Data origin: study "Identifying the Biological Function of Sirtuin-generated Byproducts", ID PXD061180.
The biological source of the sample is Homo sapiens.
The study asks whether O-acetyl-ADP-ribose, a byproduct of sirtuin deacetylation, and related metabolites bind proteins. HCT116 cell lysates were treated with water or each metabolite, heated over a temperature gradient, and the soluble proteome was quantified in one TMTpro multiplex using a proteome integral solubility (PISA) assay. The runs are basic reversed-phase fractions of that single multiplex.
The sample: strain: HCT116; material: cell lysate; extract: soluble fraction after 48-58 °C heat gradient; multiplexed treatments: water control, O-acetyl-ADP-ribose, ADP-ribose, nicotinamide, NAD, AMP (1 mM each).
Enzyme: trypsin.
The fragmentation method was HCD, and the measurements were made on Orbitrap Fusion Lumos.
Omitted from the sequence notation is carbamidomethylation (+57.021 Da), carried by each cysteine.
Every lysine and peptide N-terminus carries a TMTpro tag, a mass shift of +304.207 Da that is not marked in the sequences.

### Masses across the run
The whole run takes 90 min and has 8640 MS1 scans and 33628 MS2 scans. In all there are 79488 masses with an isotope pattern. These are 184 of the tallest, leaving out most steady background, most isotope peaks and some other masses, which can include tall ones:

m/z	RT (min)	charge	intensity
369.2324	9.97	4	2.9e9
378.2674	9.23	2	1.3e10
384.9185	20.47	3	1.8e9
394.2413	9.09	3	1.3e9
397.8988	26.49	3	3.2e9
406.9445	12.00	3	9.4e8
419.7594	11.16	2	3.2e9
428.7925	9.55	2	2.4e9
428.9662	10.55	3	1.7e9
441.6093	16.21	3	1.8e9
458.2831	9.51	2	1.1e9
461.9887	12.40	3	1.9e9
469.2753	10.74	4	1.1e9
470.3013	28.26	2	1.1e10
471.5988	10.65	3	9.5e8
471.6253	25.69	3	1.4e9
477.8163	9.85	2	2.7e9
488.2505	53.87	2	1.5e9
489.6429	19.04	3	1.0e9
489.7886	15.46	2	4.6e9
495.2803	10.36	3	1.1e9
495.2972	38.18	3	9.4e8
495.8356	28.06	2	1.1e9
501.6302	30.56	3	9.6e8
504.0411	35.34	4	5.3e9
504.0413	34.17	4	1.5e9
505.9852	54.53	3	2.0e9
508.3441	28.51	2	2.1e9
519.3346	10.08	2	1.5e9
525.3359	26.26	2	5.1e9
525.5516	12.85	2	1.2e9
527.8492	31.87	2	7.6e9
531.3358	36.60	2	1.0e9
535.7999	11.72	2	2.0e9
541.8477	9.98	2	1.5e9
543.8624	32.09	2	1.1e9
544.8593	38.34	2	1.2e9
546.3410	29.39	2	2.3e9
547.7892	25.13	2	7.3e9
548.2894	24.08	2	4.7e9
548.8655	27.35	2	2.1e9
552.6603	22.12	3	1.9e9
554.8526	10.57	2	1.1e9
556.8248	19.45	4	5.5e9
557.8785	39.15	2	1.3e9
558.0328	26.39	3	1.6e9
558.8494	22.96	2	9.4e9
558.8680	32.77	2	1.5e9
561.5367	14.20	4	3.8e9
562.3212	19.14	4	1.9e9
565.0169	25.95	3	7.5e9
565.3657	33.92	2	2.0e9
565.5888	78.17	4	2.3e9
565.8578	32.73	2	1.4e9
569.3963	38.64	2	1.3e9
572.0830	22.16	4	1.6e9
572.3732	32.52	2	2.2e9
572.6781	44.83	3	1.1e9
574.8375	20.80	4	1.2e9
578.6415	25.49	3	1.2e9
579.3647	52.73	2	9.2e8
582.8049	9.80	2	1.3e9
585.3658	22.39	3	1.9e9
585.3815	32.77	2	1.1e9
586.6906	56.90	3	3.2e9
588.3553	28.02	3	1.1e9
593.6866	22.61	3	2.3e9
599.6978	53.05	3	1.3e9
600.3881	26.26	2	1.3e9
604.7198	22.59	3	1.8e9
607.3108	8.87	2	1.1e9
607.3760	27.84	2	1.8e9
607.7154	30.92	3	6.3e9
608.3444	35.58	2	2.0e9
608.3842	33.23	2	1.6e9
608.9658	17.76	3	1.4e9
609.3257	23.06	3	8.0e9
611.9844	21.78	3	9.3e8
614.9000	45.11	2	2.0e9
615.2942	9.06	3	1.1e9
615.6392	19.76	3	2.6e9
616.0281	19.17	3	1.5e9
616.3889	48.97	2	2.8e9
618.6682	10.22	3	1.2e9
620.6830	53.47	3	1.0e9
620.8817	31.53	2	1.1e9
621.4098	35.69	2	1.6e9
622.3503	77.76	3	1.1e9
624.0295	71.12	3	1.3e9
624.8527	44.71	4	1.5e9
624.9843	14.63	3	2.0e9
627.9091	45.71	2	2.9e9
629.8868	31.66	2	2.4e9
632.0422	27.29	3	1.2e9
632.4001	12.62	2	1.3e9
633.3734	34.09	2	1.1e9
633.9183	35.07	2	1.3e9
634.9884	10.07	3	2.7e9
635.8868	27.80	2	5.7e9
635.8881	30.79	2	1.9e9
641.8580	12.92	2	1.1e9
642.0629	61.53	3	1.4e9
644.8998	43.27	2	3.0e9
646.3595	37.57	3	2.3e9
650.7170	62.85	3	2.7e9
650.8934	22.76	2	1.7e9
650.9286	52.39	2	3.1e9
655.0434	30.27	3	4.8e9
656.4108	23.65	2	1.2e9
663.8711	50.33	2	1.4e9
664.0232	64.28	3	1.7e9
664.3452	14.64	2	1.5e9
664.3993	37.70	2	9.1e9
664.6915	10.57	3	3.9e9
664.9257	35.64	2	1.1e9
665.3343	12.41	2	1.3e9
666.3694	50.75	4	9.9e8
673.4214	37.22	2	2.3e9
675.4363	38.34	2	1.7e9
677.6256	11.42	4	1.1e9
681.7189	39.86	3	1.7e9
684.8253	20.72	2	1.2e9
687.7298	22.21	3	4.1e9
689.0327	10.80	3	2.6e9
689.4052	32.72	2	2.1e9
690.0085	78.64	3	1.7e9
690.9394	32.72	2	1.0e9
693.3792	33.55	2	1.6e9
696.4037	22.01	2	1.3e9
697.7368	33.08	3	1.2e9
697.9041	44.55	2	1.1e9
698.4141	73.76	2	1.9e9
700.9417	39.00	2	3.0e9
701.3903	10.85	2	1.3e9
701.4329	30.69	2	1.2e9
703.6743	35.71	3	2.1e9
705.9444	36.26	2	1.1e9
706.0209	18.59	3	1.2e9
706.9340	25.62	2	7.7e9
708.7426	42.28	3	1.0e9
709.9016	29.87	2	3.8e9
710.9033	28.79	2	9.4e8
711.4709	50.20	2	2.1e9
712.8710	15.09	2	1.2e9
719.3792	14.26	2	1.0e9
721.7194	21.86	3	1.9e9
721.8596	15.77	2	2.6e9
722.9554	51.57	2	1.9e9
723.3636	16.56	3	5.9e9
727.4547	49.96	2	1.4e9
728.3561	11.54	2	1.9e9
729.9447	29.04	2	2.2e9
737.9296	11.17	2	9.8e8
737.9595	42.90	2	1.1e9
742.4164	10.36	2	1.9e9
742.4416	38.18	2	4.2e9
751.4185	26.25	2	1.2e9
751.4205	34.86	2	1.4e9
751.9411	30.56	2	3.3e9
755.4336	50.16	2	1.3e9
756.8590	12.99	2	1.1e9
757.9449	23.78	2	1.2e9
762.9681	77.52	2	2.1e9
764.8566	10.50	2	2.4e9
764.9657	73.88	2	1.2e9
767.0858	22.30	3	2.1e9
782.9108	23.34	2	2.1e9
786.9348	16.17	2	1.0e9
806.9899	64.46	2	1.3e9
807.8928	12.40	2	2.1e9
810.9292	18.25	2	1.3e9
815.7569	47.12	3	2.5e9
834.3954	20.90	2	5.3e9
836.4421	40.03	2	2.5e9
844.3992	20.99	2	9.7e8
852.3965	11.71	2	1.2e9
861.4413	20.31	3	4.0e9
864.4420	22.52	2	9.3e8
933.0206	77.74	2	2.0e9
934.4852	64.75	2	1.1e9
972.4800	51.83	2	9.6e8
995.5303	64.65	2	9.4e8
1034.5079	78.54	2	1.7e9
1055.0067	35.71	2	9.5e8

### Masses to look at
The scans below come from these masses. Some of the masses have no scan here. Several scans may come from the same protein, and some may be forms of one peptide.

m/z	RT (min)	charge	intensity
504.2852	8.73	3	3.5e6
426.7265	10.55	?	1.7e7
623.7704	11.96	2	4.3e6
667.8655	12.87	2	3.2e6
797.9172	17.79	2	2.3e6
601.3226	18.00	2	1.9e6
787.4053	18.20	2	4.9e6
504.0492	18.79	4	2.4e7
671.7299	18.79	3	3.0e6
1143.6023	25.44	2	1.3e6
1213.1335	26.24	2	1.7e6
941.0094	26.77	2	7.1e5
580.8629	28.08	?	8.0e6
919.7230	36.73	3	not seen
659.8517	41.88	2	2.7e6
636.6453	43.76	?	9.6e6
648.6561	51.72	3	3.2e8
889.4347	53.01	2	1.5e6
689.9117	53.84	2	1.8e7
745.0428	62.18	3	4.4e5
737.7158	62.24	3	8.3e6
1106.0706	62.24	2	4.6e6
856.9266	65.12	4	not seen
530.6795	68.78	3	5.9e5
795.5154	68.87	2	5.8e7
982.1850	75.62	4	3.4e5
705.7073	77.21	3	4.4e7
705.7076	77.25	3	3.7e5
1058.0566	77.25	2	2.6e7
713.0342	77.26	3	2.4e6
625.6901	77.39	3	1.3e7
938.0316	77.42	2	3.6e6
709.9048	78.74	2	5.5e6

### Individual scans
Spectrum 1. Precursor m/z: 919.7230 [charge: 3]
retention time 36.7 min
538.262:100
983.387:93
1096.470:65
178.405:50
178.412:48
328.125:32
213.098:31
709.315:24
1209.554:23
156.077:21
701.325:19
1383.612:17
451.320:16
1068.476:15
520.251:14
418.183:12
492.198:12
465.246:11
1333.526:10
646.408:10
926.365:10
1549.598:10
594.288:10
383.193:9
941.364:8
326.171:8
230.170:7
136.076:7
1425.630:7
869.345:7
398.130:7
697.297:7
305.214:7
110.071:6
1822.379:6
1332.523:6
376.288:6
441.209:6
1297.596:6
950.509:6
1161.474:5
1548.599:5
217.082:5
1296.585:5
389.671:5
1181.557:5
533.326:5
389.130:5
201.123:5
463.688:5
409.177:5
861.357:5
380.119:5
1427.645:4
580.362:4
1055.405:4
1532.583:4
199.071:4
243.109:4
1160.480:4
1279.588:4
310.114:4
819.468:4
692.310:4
Peptide matches:
1. CEDCGGLLSEGDNQGCYPLDGH (99%)
From: Lipoma-preferred partner (LPP, Q93052)
Marked peaks: 538.26 (y5), 983.39 (b6), 1096.47 (b7), 328.13 (y3), 213.10 (y2), 709.32 (b3), 1209.55 (b8), 156.08 (y1), 701.33 (y6), 1068.48 (a7), 520.25 (y5-H2O), 465.25 (b1), 926.37 (b5), 1549.60 (y14 isotope), 594.29 (b2), 383.19 (int(PLDG)), 326.17 (int(PLD)), 136.08 (imm Y), 1425.63 (b10), 869.35 (b4), 305.21 (cleaved tag), 110.07 (imm H), 1332.52 (y12), 441.21 (y4), 1297.60 (b9 isotope), 1161.47 (y10 isotope), 1548.60 (y14), 217.08 (int(SE)), 1296.59 (b9), 1181.56 (a8), 389.13 (int(SEGD)), 201.12 (int(LS)), 861.36 (y7), 199.07 (int(SE-H2O)), 243.11 (int(NQ)), 1160.48 (y10), 310.11 (y3-H2O)

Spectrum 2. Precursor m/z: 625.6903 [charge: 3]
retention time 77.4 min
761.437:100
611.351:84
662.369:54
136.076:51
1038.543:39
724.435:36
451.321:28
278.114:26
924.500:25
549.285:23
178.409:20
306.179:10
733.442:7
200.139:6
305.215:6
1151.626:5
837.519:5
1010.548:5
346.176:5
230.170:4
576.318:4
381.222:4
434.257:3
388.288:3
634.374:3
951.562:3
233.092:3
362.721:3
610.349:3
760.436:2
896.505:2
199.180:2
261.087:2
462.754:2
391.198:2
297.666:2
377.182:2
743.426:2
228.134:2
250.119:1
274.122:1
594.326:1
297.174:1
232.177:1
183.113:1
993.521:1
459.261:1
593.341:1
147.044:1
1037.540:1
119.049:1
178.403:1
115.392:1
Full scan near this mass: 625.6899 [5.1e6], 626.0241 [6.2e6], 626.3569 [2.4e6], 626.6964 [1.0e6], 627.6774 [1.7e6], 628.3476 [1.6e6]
Peptide matches:
1. EDLVYNIICK (99%)
From: Ephrin type-B receptor 2 (EPHB2, P29323)
Marked peaks: 761.44 (b4), 611.35 (y2), 662.37 (b3), 136.08 (imm Y), 1038.54 (b6), 724.44 (y3), 451.32 (y1), 278.11 (int(YN)), 924.50 (b5), 549.29 (b2), 306.18 (y2++), 733.44 (a4), 200.14 (int(NI-CO)), 305.22 (cleaved tag), 1151.63 (b7), 837.52 (y4), 1010.55 (a6), 434.26 (b1), 634.37 (a3), 951.56 (y5), 362.72 (y3++), 896.51 (a5), 391.20 (int(YNI)), 297.67 (y2-NH3++), 377.18 (int(VYN)), 743.43 (b4-H2O), 228.13 (int(NI)), 250.12 (int(YN-CO)), 274.12 (int(IC)), 594.33 (y2-NH3), 593.34 (y2-H2O)

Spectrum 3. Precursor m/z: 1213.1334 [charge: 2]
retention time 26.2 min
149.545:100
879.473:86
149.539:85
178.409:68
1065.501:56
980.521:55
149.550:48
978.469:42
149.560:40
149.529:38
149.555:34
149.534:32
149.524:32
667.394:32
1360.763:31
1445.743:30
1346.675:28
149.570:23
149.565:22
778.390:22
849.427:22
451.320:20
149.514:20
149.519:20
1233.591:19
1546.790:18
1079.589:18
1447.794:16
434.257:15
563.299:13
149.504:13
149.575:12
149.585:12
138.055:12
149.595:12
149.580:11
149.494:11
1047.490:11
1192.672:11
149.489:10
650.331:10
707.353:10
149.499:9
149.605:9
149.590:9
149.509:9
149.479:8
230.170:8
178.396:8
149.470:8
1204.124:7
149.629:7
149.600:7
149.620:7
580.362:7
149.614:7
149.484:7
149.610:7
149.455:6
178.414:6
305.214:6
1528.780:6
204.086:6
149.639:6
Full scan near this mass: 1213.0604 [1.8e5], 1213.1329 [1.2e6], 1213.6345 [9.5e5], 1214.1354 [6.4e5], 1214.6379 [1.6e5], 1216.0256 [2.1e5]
Peptide matches:
1. EESGAAESPALVTPDSEK (99%)
From: Protein KTI12 homolog (KTI12, Q96EK9)
Marked peaks: 879.47 (y5), 1065.50 (b8), 980.52 (y6), 978.47 (b7), 667.39 (y3), 1360.76 (y10), 1445.74 (b12), 1346.68 (b11), 778.39 (b5), 849.43 (b6), 451.32 (y1), 1233.59 (b10), 1546.79 (b13), 1079.59 (y7), 1447.79 (y11), 434.26 (b1), 563.30 (b2), 1047.49 (b8-H2O), 1192.67 (y8), 650.33 (b3), 707.35 (b4), 1204.12 (prec-H2O++), 580.36 (y2), 305.21 (cleaved tag), 1528.78 (b13-H2O)

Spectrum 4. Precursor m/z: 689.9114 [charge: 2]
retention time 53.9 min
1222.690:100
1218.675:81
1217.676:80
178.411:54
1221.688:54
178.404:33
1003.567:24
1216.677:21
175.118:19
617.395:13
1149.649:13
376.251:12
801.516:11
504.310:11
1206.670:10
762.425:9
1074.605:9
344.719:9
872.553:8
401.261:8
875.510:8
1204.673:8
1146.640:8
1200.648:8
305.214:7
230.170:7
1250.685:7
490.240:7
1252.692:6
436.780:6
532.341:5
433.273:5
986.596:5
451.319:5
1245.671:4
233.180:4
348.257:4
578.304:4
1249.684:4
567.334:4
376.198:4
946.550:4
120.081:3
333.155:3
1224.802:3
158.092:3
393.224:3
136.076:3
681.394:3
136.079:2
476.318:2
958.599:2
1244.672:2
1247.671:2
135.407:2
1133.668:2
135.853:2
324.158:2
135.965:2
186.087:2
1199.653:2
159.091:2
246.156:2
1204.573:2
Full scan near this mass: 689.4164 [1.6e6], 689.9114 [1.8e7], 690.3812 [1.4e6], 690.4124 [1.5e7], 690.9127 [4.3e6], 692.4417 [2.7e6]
Peptide matches:
1. AGALAIANFAR (99%)
From: Rap1 GTPase-GDP dissociation stimulator 1 (RAP1GDS1, P52306)
Marked peaks: 1003.57 (y10), 175.12 (y1), 617.40 (b4), 376.25 (b1), 801.52 (b6), 504.31 (b3), 762.43 (y7), 872.55 (b7), 875.51 (y8), 305.21 (cleaved tag), 490.24 (y4-NH3), 433.27 (b2), 986.60 (b8), 348.26 (a1), 578.30 (y5), 376.20 (y3-NH3), 946.55 (y9), 120.08 (imm F), 333.16 (int(ANF)), 158.09 (y1-NH3), 393.22 (y3), 681.39 (prec-NH3++), 476.32 (a3), 958.60 (a8), 1133.67 (b9), 246.16 (y2)

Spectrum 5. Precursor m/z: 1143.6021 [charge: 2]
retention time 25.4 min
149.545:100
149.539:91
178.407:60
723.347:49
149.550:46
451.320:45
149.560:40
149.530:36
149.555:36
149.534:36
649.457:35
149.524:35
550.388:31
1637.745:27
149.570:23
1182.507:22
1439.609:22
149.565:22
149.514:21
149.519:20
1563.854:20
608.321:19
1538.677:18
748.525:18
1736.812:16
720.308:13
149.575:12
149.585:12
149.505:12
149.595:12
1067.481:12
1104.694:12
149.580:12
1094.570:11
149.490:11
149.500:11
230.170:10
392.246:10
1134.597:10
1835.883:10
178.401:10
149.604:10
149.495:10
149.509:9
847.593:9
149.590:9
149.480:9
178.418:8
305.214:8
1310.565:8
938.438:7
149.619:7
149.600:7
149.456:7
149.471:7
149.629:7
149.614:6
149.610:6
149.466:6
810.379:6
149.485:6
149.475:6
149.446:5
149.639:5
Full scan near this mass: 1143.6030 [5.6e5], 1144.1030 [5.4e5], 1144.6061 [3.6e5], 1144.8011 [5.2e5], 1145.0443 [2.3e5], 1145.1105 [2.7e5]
Peptide matches:
1. SSEN(+0.98)SQEDQEVVVVK (99%)
From: Rho GTPase-activating protein 18 (ARHGAP18, Q8N392)
Marked peaks: 723.35 (b4), 451.32 (y1), 649.46 (y3), 550.39 (y2), 1637.75 (b12), 1182.51 (b8), 1439.61 (b10), 1563.85 (y11), 608.32 (b3), 1538.68 (b11), 748.53 (y4), 1736.81 (b13), 1067.48 (b7), 1104.69 (y7), 392.25 (b1), 1134.60 (prec-H2O++), 1835.88 (b14), 847.59 (y5), 305.21 (cleaved tag), 1310.57 (b9), 938.44 (b6), 810.38 (b5)

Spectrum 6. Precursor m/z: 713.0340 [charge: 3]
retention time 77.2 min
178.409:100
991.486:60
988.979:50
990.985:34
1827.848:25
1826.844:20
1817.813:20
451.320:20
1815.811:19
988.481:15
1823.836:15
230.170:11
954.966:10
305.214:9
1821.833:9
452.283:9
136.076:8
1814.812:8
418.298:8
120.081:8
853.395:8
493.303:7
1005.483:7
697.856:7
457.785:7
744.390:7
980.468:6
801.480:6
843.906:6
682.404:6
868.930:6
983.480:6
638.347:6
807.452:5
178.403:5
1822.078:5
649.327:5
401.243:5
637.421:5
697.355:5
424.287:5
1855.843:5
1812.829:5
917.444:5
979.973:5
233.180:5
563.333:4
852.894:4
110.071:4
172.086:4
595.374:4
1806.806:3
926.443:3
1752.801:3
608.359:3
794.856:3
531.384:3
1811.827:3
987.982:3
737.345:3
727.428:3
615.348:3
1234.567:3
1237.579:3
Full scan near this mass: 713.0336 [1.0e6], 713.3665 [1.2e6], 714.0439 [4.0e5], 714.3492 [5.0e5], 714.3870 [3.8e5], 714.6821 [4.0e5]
Peptide matches: no reliable match

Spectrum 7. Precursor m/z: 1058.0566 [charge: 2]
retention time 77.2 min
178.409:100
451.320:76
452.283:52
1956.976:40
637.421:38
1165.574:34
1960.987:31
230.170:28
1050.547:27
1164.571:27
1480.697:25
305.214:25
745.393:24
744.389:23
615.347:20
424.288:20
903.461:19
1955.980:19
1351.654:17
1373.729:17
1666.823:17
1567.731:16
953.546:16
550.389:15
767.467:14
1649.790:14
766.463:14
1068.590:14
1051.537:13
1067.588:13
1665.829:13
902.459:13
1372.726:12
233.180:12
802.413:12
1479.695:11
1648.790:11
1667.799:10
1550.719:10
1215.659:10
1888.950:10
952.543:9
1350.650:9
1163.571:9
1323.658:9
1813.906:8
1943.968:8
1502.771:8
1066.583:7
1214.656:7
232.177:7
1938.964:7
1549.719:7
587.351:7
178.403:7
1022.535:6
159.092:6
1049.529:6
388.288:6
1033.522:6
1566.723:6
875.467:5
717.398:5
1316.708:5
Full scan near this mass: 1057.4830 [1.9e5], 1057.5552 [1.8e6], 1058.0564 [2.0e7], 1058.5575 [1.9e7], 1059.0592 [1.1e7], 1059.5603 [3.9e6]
Peptide matches:
1. FYEGTFNWESVK (99%)
From: Rho GTPase-activating protein 18 (ARHGAP18, Q8N392)
Marked peaks: 451.32 (y1), 452.28 (b1), 637.42 (y3), 305.21 (cleaved tag), 744.39 (b3), 615.35 (b2), 424.29 (a1), 550.39 (y2), 766.46 (y4), 902.46 (b5), 952.54 (y5), 1163.57 (b7), 1066.58 (y6), 587.35 (a2), 159.09 (imm W), 1049.53 (b6)

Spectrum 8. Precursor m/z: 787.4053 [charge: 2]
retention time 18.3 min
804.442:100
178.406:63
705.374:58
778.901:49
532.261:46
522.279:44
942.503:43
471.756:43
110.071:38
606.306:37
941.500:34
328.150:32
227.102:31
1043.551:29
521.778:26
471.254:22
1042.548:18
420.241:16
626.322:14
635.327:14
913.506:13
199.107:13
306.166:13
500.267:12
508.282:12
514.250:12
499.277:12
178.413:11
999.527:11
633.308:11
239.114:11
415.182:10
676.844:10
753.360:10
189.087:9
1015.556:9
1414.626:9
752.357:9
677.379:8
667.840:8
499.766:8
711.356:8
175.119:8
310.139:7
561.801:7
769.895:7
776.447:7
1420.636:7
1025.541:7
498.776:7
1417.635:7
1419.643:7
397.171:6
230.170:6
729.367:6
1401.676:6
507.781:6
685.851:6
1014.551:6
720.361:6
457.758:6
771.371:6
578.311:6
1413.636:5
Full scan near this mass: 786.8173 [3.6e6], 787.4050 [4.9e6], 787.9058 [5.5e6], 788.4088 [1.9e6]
Peptide matches:
1. N(+0.98)GEVVHTPETSV (99%)
From: Monocarboxylate transporter 4 (SLC16A3, O15427)
Marked peaks: 804.44 (b5), 705.37 (b4), 532.26 (y5), 110.07 (imm H), 606.31 (b3), 941.50 (b6), 328.15 (int(TPE)), 227.10 (int(PE)), 521.78 (b7++), 471.25 (b6++), 1042.55 (b7), 420.24 (b1), 913.51 (a6), 199.11 (int(TP)), 306.17 (y3), 514.25 (y5-H2O), 633.31 (y6), 239.11 (int(HT)), 415.18 (int(PETS)), 189.09 (int(TS)), 752.36 (y7-H2O), 677.38 (a4), 310.14 (int(TPE-H2O)), 776.45 (a5), 1014.55 (a7), 578.31 (a3)

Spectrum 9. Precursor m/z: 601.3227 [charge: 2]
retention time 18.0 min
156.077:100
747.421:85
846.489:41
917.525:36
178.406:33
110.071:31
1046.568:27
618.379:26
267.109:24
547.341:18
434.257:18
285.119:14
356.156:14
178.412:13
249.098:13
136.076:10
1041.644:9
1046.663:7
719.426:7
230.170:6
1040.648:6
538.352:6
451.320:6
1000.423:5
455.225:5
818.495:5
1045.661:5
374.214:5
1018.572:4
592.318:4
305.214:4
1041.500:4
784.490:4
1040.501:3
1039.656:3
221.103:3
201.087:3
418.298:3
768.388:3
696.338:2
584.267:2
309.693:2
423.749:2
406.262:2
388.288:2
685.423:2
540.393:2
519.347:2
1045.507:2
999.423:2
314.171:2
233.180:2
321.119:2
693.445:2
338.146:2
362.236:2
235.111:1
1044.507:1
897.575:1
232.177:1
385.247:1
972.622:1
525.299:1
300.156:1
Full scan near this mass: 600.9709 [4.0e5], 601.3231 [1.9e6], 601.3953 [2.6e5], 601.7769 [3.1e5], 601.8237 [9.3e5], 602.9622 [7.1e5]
Peptide matches:
1. ELAEVAEH (99%)
From: Geminin (GMNN, O75496)
Marked peaks: 156.08 (y1), 747.42 (b4), 846.49 (b5), 917.53 (b6), 110.07 (imm H), 1046.57 (b7), 618.38 (b3), 267.11 (y2-H2O), 547.34 (b2), 434.26 (b1), 285.12 (y2), 356.16 (y3), 719.43 (a4), 455.23 (y4), 818.50 (a5), 1018.57 (a7), 592.32 (prec-H2O++), 305.21 (cleaved tag), 201.09 (int(AE)), 768.39 (y7), 584.27 (y5), 406.26 (a1), 519.35 (a2), 314.17 (int(LAE)), 338.15 (y3-H2O), 300.16 (int(AEV))

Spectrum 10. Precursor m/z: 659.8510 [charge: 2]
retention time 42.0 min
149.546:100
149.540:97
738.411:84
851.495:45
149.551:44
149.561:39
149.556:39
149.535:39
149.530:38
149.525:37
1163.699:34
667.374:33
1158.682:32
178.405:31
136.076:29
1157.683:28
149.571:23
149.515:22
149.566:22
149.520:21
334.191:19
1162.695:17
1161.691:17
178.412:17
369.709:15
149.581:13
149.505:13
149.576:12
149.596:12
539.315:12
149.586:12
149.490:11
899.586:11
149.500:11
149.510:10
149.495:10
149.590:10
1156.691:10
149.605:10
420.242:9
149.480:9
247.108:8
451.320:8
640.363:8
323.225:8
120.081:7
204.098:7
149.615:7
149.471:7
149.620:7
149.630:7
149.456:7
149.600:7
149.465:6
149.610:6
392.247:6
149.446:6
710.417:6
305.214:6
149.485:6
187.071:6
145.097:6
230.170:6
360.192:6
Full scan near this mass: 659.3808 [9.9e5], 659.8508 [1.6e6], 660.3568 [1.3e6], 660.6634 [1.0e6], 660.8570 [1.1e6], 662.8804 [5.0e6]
Peptide matches:
1. SFQALYTAN (99%)
From: Alpha-mannosidase 2C1 (MAN2C1, Q9NTJ4)
Marked peaks: 738.41 (b4), 851.50 (b5), 667.37 (b3), 136.08 (imm Y), 539.32 (b2), 120.08 (imm F), 204.10 (y2), 392.25 (b1), 710.42 (a4), 305.21 (cleaved tag), 187.07 (y2-NH3)

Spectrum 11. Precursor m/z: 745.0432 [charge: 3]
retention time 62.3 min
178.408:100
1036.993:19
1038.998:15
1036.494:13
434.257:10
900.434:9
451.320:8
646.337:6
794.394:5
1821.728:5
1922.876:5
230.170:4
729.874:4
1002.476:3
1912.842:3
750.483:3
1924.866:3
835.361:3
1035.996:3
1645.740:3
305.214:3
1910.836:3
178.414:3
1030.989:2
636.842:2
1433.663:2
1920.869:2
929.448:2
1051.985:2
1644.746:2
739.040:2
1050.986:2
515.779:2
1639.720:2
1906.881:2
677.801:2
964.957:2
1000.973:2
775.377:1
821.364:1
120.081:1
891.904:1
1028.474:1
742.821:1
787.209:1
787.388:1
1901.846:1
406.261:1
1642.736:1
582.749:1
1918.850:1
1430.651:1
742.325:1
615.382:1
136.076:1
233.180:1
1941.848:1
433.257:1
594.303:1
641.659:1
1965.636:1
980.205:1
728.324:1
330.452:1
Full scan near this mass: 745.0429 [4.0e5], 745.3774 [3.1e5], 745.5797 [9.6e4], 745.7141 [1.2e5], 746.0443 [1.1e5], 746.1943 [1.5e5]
Peptide matches:
1. EPDEGELEEEWLK and a sodium ion in place of a proton (+21.982 Da), position not fixed by the fragments (90%)
From: Rho GTPase-activating protein 18 (ARHGAP18, Q8N392)
Marked peaks: 434.26 (b1), 900.43 (y12++), 451.32 (y1), 646.34 (b3), 794.39 (y10++), 729.87 (y9++), 750.48 (y3), 305.21 (cleaved tag), 636.84 (y7++), 739.04 (prec-H2O+++), 515.78 (y5++), 775.38 (b4), 406.26 (a1)

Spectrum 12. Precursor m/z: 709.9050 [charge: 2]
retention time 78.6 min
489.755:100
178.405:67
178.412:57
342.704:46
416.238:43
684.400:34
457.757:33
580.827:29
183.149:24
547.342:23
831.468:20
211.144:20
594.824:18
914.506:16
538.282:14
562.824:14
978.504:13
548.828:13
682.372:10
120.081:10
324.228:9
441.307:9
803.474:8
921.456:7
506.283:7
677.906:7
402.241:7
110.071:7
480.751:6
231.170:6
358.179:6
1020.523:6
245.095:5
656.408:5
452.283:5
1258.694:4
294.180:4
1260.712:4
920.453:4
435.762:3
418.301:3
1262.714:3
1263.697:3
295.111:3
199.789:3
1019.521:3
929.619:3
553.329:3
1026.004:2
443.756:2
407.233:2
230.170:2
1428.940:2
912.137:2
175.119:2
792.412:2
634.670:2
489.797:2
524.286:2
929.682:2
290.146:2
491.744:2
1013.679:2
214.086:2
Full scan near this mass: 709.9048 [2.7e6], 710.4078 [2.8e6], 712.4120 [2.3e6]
Peptide matches:
1. IEHFM(+15.99)PLLV (99%)
From: AP-1 complex subunit mu-2 (AP1M2, Q9Y6Q5)
Marked peaks: 489.76 (b5++), 416.24 (b4++), 684.40 (b3), 183.15 (int(PL-CO)), 547.34 (b2), 831.47 (b4), 211.14 (int(PL)), 594.82 (b7++), 914.51 (b5-CH4SO), 538.28 (b6++), 978.50 (b5), 120.08 (imm F), 324.23 (int(PLL)), 441.31 (y4), 803.47 (a4), 677.91 (prec-CH4SO++), 110.07 (imm H), 480.75 (b5-H2O++), 231.17 (y2), 358.18 (int(M(+15.99)PL)), 245.10 (int(M(+15.99)P)), 656.41 (a3), 418.30 (b1), 295.11 (int(FM(+15.99))), 407.23 (b4-H2O++)

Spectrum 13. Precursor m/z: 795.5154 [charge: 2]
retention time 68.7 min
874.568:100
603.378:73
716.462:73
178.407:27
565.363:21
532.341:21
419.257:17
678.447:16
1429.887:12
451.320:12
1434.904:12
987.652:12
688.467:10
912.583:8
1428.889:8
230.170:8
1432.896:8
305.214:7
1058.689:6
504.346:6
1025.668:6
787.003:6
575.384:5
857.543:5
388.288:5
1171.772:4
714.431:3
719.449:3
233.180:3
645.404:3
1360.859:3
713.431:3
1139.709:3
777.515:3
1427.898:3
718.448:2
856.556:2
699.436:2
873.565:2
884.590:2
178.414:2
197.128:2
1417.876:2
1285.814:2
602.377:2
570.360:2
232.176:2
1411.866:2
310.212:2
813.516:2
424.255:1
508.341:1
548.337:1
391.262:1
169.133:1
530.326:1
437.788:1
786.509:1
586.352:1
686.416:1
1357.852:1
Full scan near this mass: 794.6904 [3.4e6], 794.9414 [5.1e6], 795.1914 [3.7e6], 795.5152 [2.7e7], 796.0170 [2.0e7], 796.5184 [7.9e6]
Peptide matches:
1. NLAIPVINK (99%)
From: Rap1 GTPase-GDP dissociation stimulator 1 (RAP1GDS1, P52306)
Marked peaks: 874.57 (y5), 603.38 (b3), 716.46 (b4), 565.36 (y2), 532.34 (b2), 419.26 (b1), 678.45 (y3), 451.32 (y1), 987.65 (y6), 688.47 (a4), 912.58 (b6), 305.21 (cleaved tag), 1058.69 (y7), 504.35 (a2), 1025.67 (b7), 787.00 (prec-NH3++), 575.38 (a3), 857.54 (y5-NH3), 1171.77 (y8), 1139.71 (b8), 777.52 (y4), 699.44 (b4-NH3), 884.59 (a6), 197.13 (int(PV)), 310.21 (int(IPV)), 813.52 (b5), 424.26 (int(PVIN)), 548.34 (y2-NH3), 391.26 (a1), 169.13 (int(PV-CO)), 437.79 (y5++), 786.51 (prec-H2O++), 586.35 (b3-NH3)

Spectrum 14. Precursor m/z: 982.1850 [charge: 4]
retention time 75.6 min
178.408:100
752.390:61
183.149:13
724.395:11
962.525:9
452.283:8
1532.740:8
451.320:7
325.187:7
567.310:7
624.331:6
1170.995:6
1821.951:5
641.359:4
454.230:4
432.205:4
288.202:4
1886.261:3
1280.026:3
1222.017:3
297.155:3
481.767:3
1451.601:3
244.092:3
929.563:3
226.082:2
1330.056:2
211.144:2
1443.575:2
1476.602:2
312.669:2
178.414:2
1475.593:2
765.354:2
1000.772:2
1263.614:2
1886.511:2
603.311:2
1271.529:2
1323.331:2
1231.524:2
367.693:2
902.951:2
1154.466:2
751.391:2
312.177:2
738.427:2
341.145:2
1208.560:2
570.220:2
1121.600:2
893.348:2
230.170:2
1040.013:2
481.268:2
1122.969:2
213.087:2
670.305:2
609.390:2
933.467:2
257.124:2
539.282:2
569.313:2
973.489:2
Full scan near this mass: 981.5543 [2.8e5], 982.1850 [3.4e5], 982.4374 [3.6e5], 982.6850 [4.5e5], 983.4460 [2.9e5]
Peptide matches: not identified

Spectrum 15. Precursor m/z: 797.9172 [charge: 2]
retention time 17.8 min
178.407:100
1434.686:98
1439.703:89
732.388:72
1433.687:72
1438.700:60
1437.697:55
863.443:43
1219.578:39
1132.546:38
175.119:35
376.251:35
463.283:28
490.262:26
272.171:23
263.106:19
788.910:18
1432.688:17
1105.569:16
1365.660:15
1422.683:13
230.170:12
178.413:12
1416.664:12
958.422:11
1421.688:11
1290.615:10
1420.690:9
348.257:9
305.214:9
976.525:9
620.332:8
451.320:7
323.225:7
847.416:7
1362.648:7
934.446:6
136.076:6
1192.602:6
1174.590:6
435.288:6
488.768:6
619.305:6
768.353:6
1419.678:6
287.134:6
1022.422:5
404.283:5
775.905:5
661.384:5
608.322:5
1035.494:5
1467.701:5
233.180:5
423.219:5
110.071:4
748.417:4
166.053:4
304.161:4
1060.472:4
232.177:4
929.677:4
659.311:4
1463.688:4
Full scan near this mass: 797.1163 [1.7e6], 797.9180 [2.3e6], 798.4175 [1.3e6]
Peptide matches:
1. ASPTSDIESVER (99%)
From: DDB1- and CUL4-associated factor 5 (DCAF5, Q96JK2)
Marked peaks: 732.39 (y6), 863.44 (b6), 1219.58 (y11), 1132.55 (y10), 175.12 (y1), 376.25 (b1), 463.28 (b2), 490.26 (y4), 788.91 (prec-H2O++), 1105.57 (b8), 348.26 (a1), 305.21 (cleaved tag), 976.53 (b7), 847.42 (y7), 934.45 (y8), 1192.60 (b9), 1174.59 (b9-H2O), 435.29 (a2), 619.31 (y5), 287.13 (y2-NH3), 661.38 (b4), 1035.49 (y9), 748.42 (b5), 304.16 (y2)

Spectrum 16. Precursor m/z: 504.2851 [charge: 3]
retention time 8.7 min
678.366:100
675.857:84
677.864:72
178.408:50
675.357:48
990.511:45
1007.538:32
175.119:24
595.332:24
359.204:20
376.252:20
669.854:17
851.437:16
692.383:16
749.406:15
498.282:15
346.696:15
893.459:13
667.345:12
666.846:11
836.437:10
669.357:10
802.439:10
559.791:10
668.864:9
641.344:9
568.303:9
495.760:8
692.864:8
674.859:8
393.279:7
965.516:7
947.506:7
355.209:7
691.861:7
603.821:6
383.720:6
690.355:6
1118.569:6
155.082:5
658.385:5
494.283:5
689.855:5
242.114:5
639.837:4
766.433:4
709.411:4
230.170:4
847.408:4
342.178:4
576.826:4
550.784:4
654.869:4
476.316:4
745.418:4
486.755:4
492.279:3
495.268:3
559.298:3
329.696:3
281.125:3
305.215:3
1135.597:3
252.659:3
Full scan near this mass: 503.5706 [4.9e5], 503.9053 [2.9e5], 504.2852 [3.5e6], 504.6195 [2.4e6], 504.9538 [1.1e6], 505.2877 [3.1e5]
Peptide matches:
1. AQPGSGPPRPSR (99%)
From: Monocarboxylate transporter 4 (SLC16A3, O15427)
Marked peaks: 990.51 (y10-NH3), 1007.54 (y10), 175.12 (y1), 595.33 (y5-NH3), 359.20 (y3), 376.25 (b1), 692.38 (y6-NH3), 749.41 (y7-NH3), 498.28 (prec-H2O+++), 346.70 (y6-NH3++), 893.46 (y9-NH3), 836.44 (y8-NH3), 802.44 (b6), 559.79 (y11-NH3++), 668.86 (b11++), 568.30 (y11++), 495.76 (y10-NH3++), 355.21 (y6++), 383.72 (y7++), 1118.57 (y11-NH3), 658.39 (b4), 242.11 (int(PGS)), 766.43 (y7), 709.41 (y6), 342.18 (y3-NH3), 576.83 (b9++), 476.32 (a2), 745.42 (b5), 495.27 (y10-H2O++), 559.30 (y11-H2O++), 305.22 (cleaved tag), 1135.60 (y11)

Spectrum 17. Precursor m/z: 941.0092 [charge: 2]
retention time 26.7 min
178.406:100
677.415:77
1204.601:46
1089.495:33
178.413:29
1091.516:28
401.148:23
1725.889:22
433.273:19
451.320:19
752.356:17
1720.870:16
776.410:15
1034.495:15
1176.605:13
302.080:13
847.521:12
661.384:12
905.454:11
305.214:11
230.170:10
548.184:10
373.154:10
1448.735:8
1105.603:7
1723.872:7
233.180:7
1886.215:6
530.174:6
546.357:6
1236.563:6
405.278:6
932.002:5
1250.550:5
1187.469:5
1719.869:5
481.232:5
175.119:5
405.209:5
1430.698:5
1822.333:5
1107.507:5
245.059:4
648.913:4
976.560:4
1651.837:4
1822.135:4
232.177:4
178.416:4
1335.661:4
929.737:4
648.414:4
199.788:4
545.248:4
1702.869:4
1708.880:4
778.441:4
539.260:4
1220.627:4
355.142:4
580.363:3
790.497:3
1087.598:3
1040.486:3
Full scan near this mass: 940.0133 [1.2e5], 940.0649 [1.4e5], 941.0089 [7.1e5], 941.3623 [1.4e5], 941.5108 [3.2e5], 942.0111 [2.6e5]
Peptide matches:
1. QLDDEEGLPEK (99%)
From: Non-POU domain-containing octamer-binding protein (NONO, Q15233)
Marked peaks: 677.42 (y3), 1204.60 (b8), 1091.52 (b7), 433.27 (b1), 451.32 (y1), 776.41 (b4), 1034.50 (b6), 1176.61 (a8), 847.52 (y5), 661.38 (b3), 905.45 (b5), 305.21 (cleaved tag), 1448.74 (y10), 1105.60 (y7), 546.36 (b2), 405.28 (a1), 932.00 (prec-H2O++), 1430.70 (b10), 976.56 (y6), 1335.66 (y9), 1220.63 (y8), 580.36 (y2), 790.50 (y4), 1087.60 (y7-H2O)

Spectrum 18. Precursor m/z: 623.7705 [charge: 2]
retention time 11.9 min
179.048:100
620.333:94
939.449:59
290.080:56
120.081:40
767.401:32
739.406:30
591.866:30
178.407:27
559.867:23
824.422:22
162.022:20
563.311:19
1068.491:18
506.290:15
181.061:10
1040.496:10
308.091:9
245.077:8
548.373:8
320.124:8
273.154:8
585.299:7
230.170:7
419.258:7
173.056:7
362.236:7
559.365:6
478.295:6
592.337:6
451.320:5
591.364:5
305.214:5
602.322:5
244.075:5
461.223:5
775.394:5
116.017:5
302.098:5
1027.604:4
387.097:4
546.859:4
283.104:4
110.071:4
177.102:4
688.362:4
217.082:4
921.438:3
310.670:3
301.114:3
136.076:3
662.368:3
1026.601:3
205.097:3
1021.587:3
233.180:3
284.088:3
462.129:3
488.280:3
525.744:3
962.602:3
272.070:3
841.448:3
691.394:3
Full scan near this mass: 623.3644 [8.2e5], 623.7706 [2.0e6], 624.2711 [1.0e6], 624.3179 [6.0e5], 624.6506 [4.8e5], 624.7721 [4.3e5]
Peptide matches:
1. GGSGGFGDEC (99%)
From: Basal cell adhesion molecule (BCAM, P50895)
Marked peaks: 179.05 (y1), 620.33 (b5), 939.45 (b8), 290.08 (y2-H2O), 120.08 (imm F), 767.40 (b6), 739.41 (a6), 824.42 (b7), 563.31 (b4), 1068.49 (b9), 506.29 (b3), 1040.50 (a9), 308.09 (y2), 245.08 (int(DE)), 320.12 (int(FGD)), 419.26 (b2), 173.06 (int(GD)), 362.24 (b1), 478.30 (a3), 592.34 (a5), 305.21 (cleaved tag), 602.32 (b5-H2O), 302.10 (int(GDE)), 177.10 (int(GF-CO)), 217.08 (int(DE-CO)), 921.44 (b8-H2O), 205.10 (int(GF)), 284.09 (int(GDE-H2O)), 462.13 (y4-H2O), 488.28 (b3-H2O)

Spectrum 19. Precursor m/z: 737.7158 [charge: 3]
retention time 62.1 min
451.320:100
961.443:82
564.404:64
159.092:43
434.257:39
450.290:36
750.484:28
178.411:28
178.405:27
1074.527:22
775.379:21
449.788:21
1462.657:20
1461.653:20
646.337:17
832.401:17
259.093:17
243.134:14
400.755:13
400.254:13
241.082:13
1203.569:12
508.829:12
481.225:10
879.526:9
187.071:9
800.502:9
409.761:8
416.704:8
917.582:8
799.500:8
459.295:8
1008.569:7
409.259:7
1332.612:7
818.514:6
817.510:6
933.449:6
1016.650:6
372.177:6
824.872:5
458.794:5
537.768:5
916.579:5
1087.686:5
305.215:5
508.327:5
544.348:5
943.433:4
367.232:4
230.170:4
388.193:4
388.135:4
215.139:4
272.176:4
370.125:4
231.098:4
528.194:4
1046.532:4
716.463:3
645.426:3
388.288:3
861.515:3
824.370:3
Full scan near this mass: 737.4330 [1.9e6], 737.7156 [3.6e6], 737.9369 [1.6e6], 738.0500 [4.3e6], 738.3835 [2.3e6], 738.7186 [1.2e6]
Relative to scan 11, the neutral mass is about 21.98 Da lighter. Recurring here: that scan's b1, b3, b4, y1 and y3.
Peptide matches:
1. EPDEGELEEEWLK (99%)
From: Rho GTPase-activating protein 18 (ARHGAP18, Q8N392)
Marked peaks: 451.32 (y1), 961.44 (b6), 564.40 (y2), 159.09 (imm W), 434.26 (b1), 750.48 (y3), 1074.53 (b7), 775.38 (b4), 1462.66 (b10 isotope), 1461.65 (b10), 646.34 (b3), 832.40 (b5), 259.09 (int(EE)), 243.13 (int(EL)), 241.08 (int(EE-H2O)), 1203.57 (b8), 879.53 (y4), 187.07 (int(EG)), 1008.57 (y5), 1332.61 (b9), 933.45 (a6), 372.18 (int(ELE)), 305.22 (cleaved tag), 943.43 (b6-H2O), 367.23 (y3-NH3++), 388.14 (int(EEE)), 215.14 (int(EL-CO)), 370.13 (int(EEE-H2O)), 231.10 (int(EE-CO)), 528.19 (int(PDEGE)), 1046.53 (a7), 861.52 (y4-H2O)

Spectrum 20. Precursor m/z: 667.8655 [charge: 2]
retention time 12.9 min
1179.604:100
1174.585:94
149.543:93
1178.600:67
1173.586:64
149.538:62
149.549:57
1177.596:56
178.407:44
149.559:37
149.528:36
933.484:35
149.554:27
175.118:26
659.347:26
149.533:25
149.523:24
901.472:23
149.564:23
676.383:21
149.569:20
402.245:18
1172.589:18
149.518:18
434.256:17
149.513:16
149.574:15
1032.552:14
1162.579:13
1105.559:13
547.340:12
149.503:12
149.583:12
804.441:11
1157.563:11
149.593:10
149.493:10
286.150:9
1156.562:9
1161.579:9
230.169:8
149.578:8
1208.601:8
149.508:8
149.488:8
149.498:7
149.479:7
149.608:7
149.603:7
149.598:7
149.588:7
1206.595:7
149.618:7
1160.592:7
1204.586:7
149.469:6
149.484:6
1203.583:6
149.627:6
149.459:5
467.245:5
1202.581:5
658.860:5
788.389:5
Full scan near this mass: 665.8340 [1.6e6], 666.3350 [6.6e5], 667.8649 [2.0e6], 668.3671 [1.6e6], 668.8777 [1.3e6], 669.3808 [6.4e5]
Peptide matches:
1. ELEQEVQR (99%)
From: tRNA pseudouridine(38/39) synthase (PUS3, Q9BZE2)
Marked peaks: 933.48 (b5), 175.12 (y1), 659.35 (y5), 901.47 (y7), 676.38 (b3), 402.25 (y3), 434.26 (b1), 1032.55 (b6), 547.34 (b2), 804.44 (b4), 286.15 (y2-NH3), 658.86 (prec-H2O++), 788.39 (y6)

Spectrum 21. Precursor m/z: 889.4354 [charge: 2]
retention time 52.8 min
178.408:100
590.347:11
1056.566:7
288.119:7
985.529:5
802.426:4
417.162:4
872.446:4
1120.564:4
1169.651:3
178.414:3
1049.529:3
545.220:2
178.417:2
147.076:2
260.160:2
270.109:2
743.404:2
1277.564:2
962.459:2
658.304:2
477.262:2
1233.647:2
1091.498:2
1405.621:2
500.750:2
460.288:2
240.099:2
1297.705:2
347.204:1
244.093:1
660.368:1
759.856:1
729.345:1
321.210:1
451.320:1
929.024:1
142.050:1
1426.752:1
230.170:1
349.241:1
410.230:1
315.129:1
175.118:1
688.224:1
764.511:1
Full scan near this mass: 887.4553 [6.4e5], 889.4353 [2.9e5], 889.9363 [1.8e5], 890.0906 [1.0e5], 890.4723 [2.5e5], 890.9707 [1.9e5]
Peptide matches:
1. GDLPDCEADQLLQ (90%)
From: Ataxin-3 (ATXN3, P54252) (or a close relative)
Marked peaks: 590.35 (b3), 802.43 (b5), 147.08 (y1), 260.16 (y2), 1277.56 (b9), 962.46 (b6), 477.26 (b2), 1091.50 (b7), 1405.62 (b10)

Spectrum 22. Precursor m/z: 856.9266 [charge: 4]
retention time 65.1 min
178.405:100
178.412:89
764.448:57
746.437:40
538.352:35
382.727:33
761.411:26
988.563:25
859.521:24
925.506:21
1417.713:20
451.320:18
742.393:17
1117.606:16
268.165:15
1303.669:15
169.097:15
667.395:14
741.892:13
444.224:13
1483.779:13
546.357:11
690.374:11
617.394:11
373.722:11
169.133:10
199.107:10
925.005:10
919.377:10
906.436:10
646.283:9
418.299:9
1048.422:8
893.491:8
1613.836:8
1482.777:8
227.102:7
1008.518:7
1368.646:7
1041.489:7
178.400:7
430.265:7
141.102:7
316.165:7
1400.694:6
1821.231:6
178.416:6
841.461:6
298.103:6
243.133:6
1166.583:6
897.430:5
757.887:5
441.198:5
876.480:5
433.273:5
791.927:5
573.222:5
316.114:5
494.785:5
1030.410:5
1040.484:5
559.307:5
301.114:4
Peptide matches:
1. LQAELEEGENPVPAFQSDGTDEPESK (99%)
From: Nonsense-mediated mRNA decay factor SMG5 (SMG5, Q9UPR3)
Marked peaks: 764.45 (y4), 746.44 (b4), 538.35 (y2), 382.73 (y4++), 988.56 (b6), 859.52 (b5), 1417.71 (b10), 451.32 (y1), 1117.61 (b7), 268.17 (int(VPA)), 1303.67 (b9), 169.10 (int(PA)), 667.40 (y3), 444.22 (int(PAFQ)), 546.36 (b2), 617.39 (b3), 373.72 (y4-H2O++), 199.11 (int(EP-CO)), 906.44 (y14++), 646.28 (int(PAFQSD)), 418.30 (b1), 893.49 (y5), 1613.84 (b12), 227.10 (int(EP)), 1008.52 (y6), 1368.65 (y10), 141.10 (int(PA-CO)), 316.17 (int(PAF)), 1400.69 (b10-NH3), 298.10 (int(EEG-H2O)), 243.13 (int(EL)), 1166.58 (y8), 897.43 (y14-H2O++), 316.11 (int(EEG)), 301.11 (int(GEN))

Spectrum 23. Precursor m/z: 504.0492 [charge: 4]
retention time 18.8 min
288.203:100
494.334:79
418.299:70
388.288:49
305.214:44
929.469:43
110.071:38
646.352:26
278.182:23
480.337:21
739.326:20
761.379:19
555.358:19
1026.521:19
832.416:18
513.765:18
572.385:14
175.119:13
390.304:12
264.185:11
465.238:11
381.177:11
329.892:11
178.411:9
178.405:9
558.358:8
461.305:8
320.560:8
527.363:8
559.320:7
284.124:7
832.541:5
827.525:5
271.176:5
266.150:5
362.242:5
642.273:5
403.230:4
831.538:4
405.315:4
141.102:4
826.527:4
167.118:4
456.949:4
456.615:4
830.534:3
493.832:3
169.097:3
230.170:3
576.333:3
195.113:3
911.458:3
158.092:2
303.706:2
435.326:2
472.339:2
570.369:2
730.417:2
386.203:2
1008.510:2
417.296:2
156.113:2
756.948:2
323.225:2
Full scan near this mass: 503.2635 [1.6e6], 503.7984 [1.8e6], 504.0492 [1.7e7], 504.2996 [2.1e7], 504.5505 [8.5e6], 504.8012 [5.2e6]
Peptide matches:
1. LHKPPADSGVDLR (99%)
From: Monocarboxylate transporter 4 (SLC16A3, O15427)
Marked peaks: 288.20 (y2), 494.33 (b3++), 418.30 (b1), 305.21 (cleaved tag), 929.47 (y9), 110.07 (imm H), 646.35 (y6), 278.18 (b2++), 761.38 (y7), 555.36 (b2), 1026.52 (y10), 832.42 (y8), 513.77 (y10++), 175.12 (y1), 390.30 (a1), 465.24 (y9++), 381.18 (int(PPAD)), 329.89 (b3+++), 527.36 (a2), 559.32 (y5), 284.12 (int(PAD)), 271.18 (y2-NH3), 266.15 (int(PPA)), 362.24 (b4+++), 403.23 (y3), 141.10 (int(PA-CO)), 167.12 (int(PP-CO)), 456.95 (b7+++ isotope), 456.62 (b7+++), 169.10 (int(PA)), 195.11 (int(PP)), 911.46 (y9-H2O), 158.09 (y1-NH3), 570.37 (int(HK)), 386.20 (y3-NH3), 1008.51 (y10-H2O)

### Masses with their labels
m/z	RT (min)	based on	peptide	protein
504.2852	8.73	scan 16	AQPGSGPPRPSR	SLC16A3
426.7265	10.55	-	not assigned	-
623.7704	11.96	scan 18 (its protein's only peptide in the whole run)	GGSGGFGDEC	BCAM (rests on one peptide)
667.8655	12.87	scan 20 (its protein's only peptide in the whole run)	ELEQEVQR	PUS3 (rests on one peptide)
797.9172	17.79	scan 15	ASPTSDIESVER	DCAF5
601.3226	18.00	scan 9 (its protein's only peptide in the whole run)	ELAEVAEH	GMNN (rests on one peptide)
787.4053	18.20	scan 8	N(+0.98)GEVVHTPETSV	SLC16A3
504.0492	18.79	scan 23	LHKPPADSGVDLR	SLC16A3
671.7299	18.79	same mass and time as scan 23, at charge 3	LHKPPADSGVDLR	SLC16A3
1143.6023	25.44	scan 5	SSEN(+0.98)SQEDQEVVVVK	ARHGAP18
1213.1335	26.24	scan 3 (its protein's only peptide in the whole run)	EESGAAESPALVTPDSEK	KTI12 (rests on one peptide)
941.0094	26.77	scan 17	QLDDEEGLPEK	NONO
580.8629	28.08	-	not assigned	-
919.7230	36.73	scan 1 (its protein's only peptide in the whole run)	CEDCGGLLSEGDNQGCYPLDGH	LPP (rests on one peptide)
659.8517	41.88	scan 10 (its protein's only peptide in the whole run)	SFQALYTAN	MAN2C1 (rests on one peptide)
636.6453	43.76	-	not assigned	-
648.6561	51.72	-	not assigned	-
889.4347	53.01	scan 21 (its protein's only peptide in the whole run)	GDLPDCEADQLLQ	ATXN3 (or a close relative) (rests on one peptide)
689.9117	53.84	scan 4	AGALAIANFAR	RAP1GDS1
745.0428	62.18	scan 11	EPDEGELEEEWLK with a sodium ion in place of a proton (+21.982 Da); the site is not settled	ARHGAP18
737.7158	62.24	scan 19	EPDEGELEEEWLK	ARHGAP18
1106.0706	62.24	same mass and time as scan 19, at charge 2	EPDEGELEEEWLK	ARHGAP18
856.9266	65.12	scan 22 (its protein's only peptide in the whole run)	LQAELEEGENPVPAFQSDGTDEPESK	SMG5 (rests on one peptide)
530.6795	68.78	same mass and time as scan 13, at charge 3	NLAIPVINK	RAP1GDS1
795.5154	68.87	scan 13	NLAIPVINK	RAP1GDS1
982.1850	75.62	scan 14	not assigned	-
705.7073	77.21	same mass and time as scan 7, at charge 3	FYEGTFNWESVK	ARHGAP18
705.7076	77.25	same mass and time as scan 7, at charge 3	FYEGTFNWESVK	ARHGAP18
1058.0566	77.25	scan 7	FYEGTFNWESVK	ARHGAP18
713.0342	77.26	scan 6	not assigned	-
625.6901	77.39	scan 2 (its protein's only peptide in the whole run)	EDLVYNIICK	EPHB2 (rests on one peptide)
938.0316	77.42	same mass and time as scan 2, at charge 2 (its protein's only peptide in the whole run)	EDLVYNIICK	EPHB2 (rests on one peptide)
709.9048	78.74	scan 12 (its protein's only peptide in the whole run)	IEHFM(+15.99)PLLV	AP1M2 (rests on one peptide)

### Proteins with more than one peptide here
- Scans 4 and 13: 2 peptides of Rap1 GTPase-GDP dissociation stimulator 1 (RAP1GDS1, P52306). These scans cover residues 335-345 and 387-395 of its 607 residues.
- Scans 5, 7, 11 and 19: 3 peptides of Rho GTPase-activating protein 18 (ARHGAP18, Q8N392). These scans cover residues 88-115 and 384-395 of its 663 residues.
- Scans 8, 16 and 23: 3 peptides of Monocarboxylate transporter 4 (SLC16A3, O15427). These scans cover residues 204-215, 429-441 and 454-465 of its 465 residues.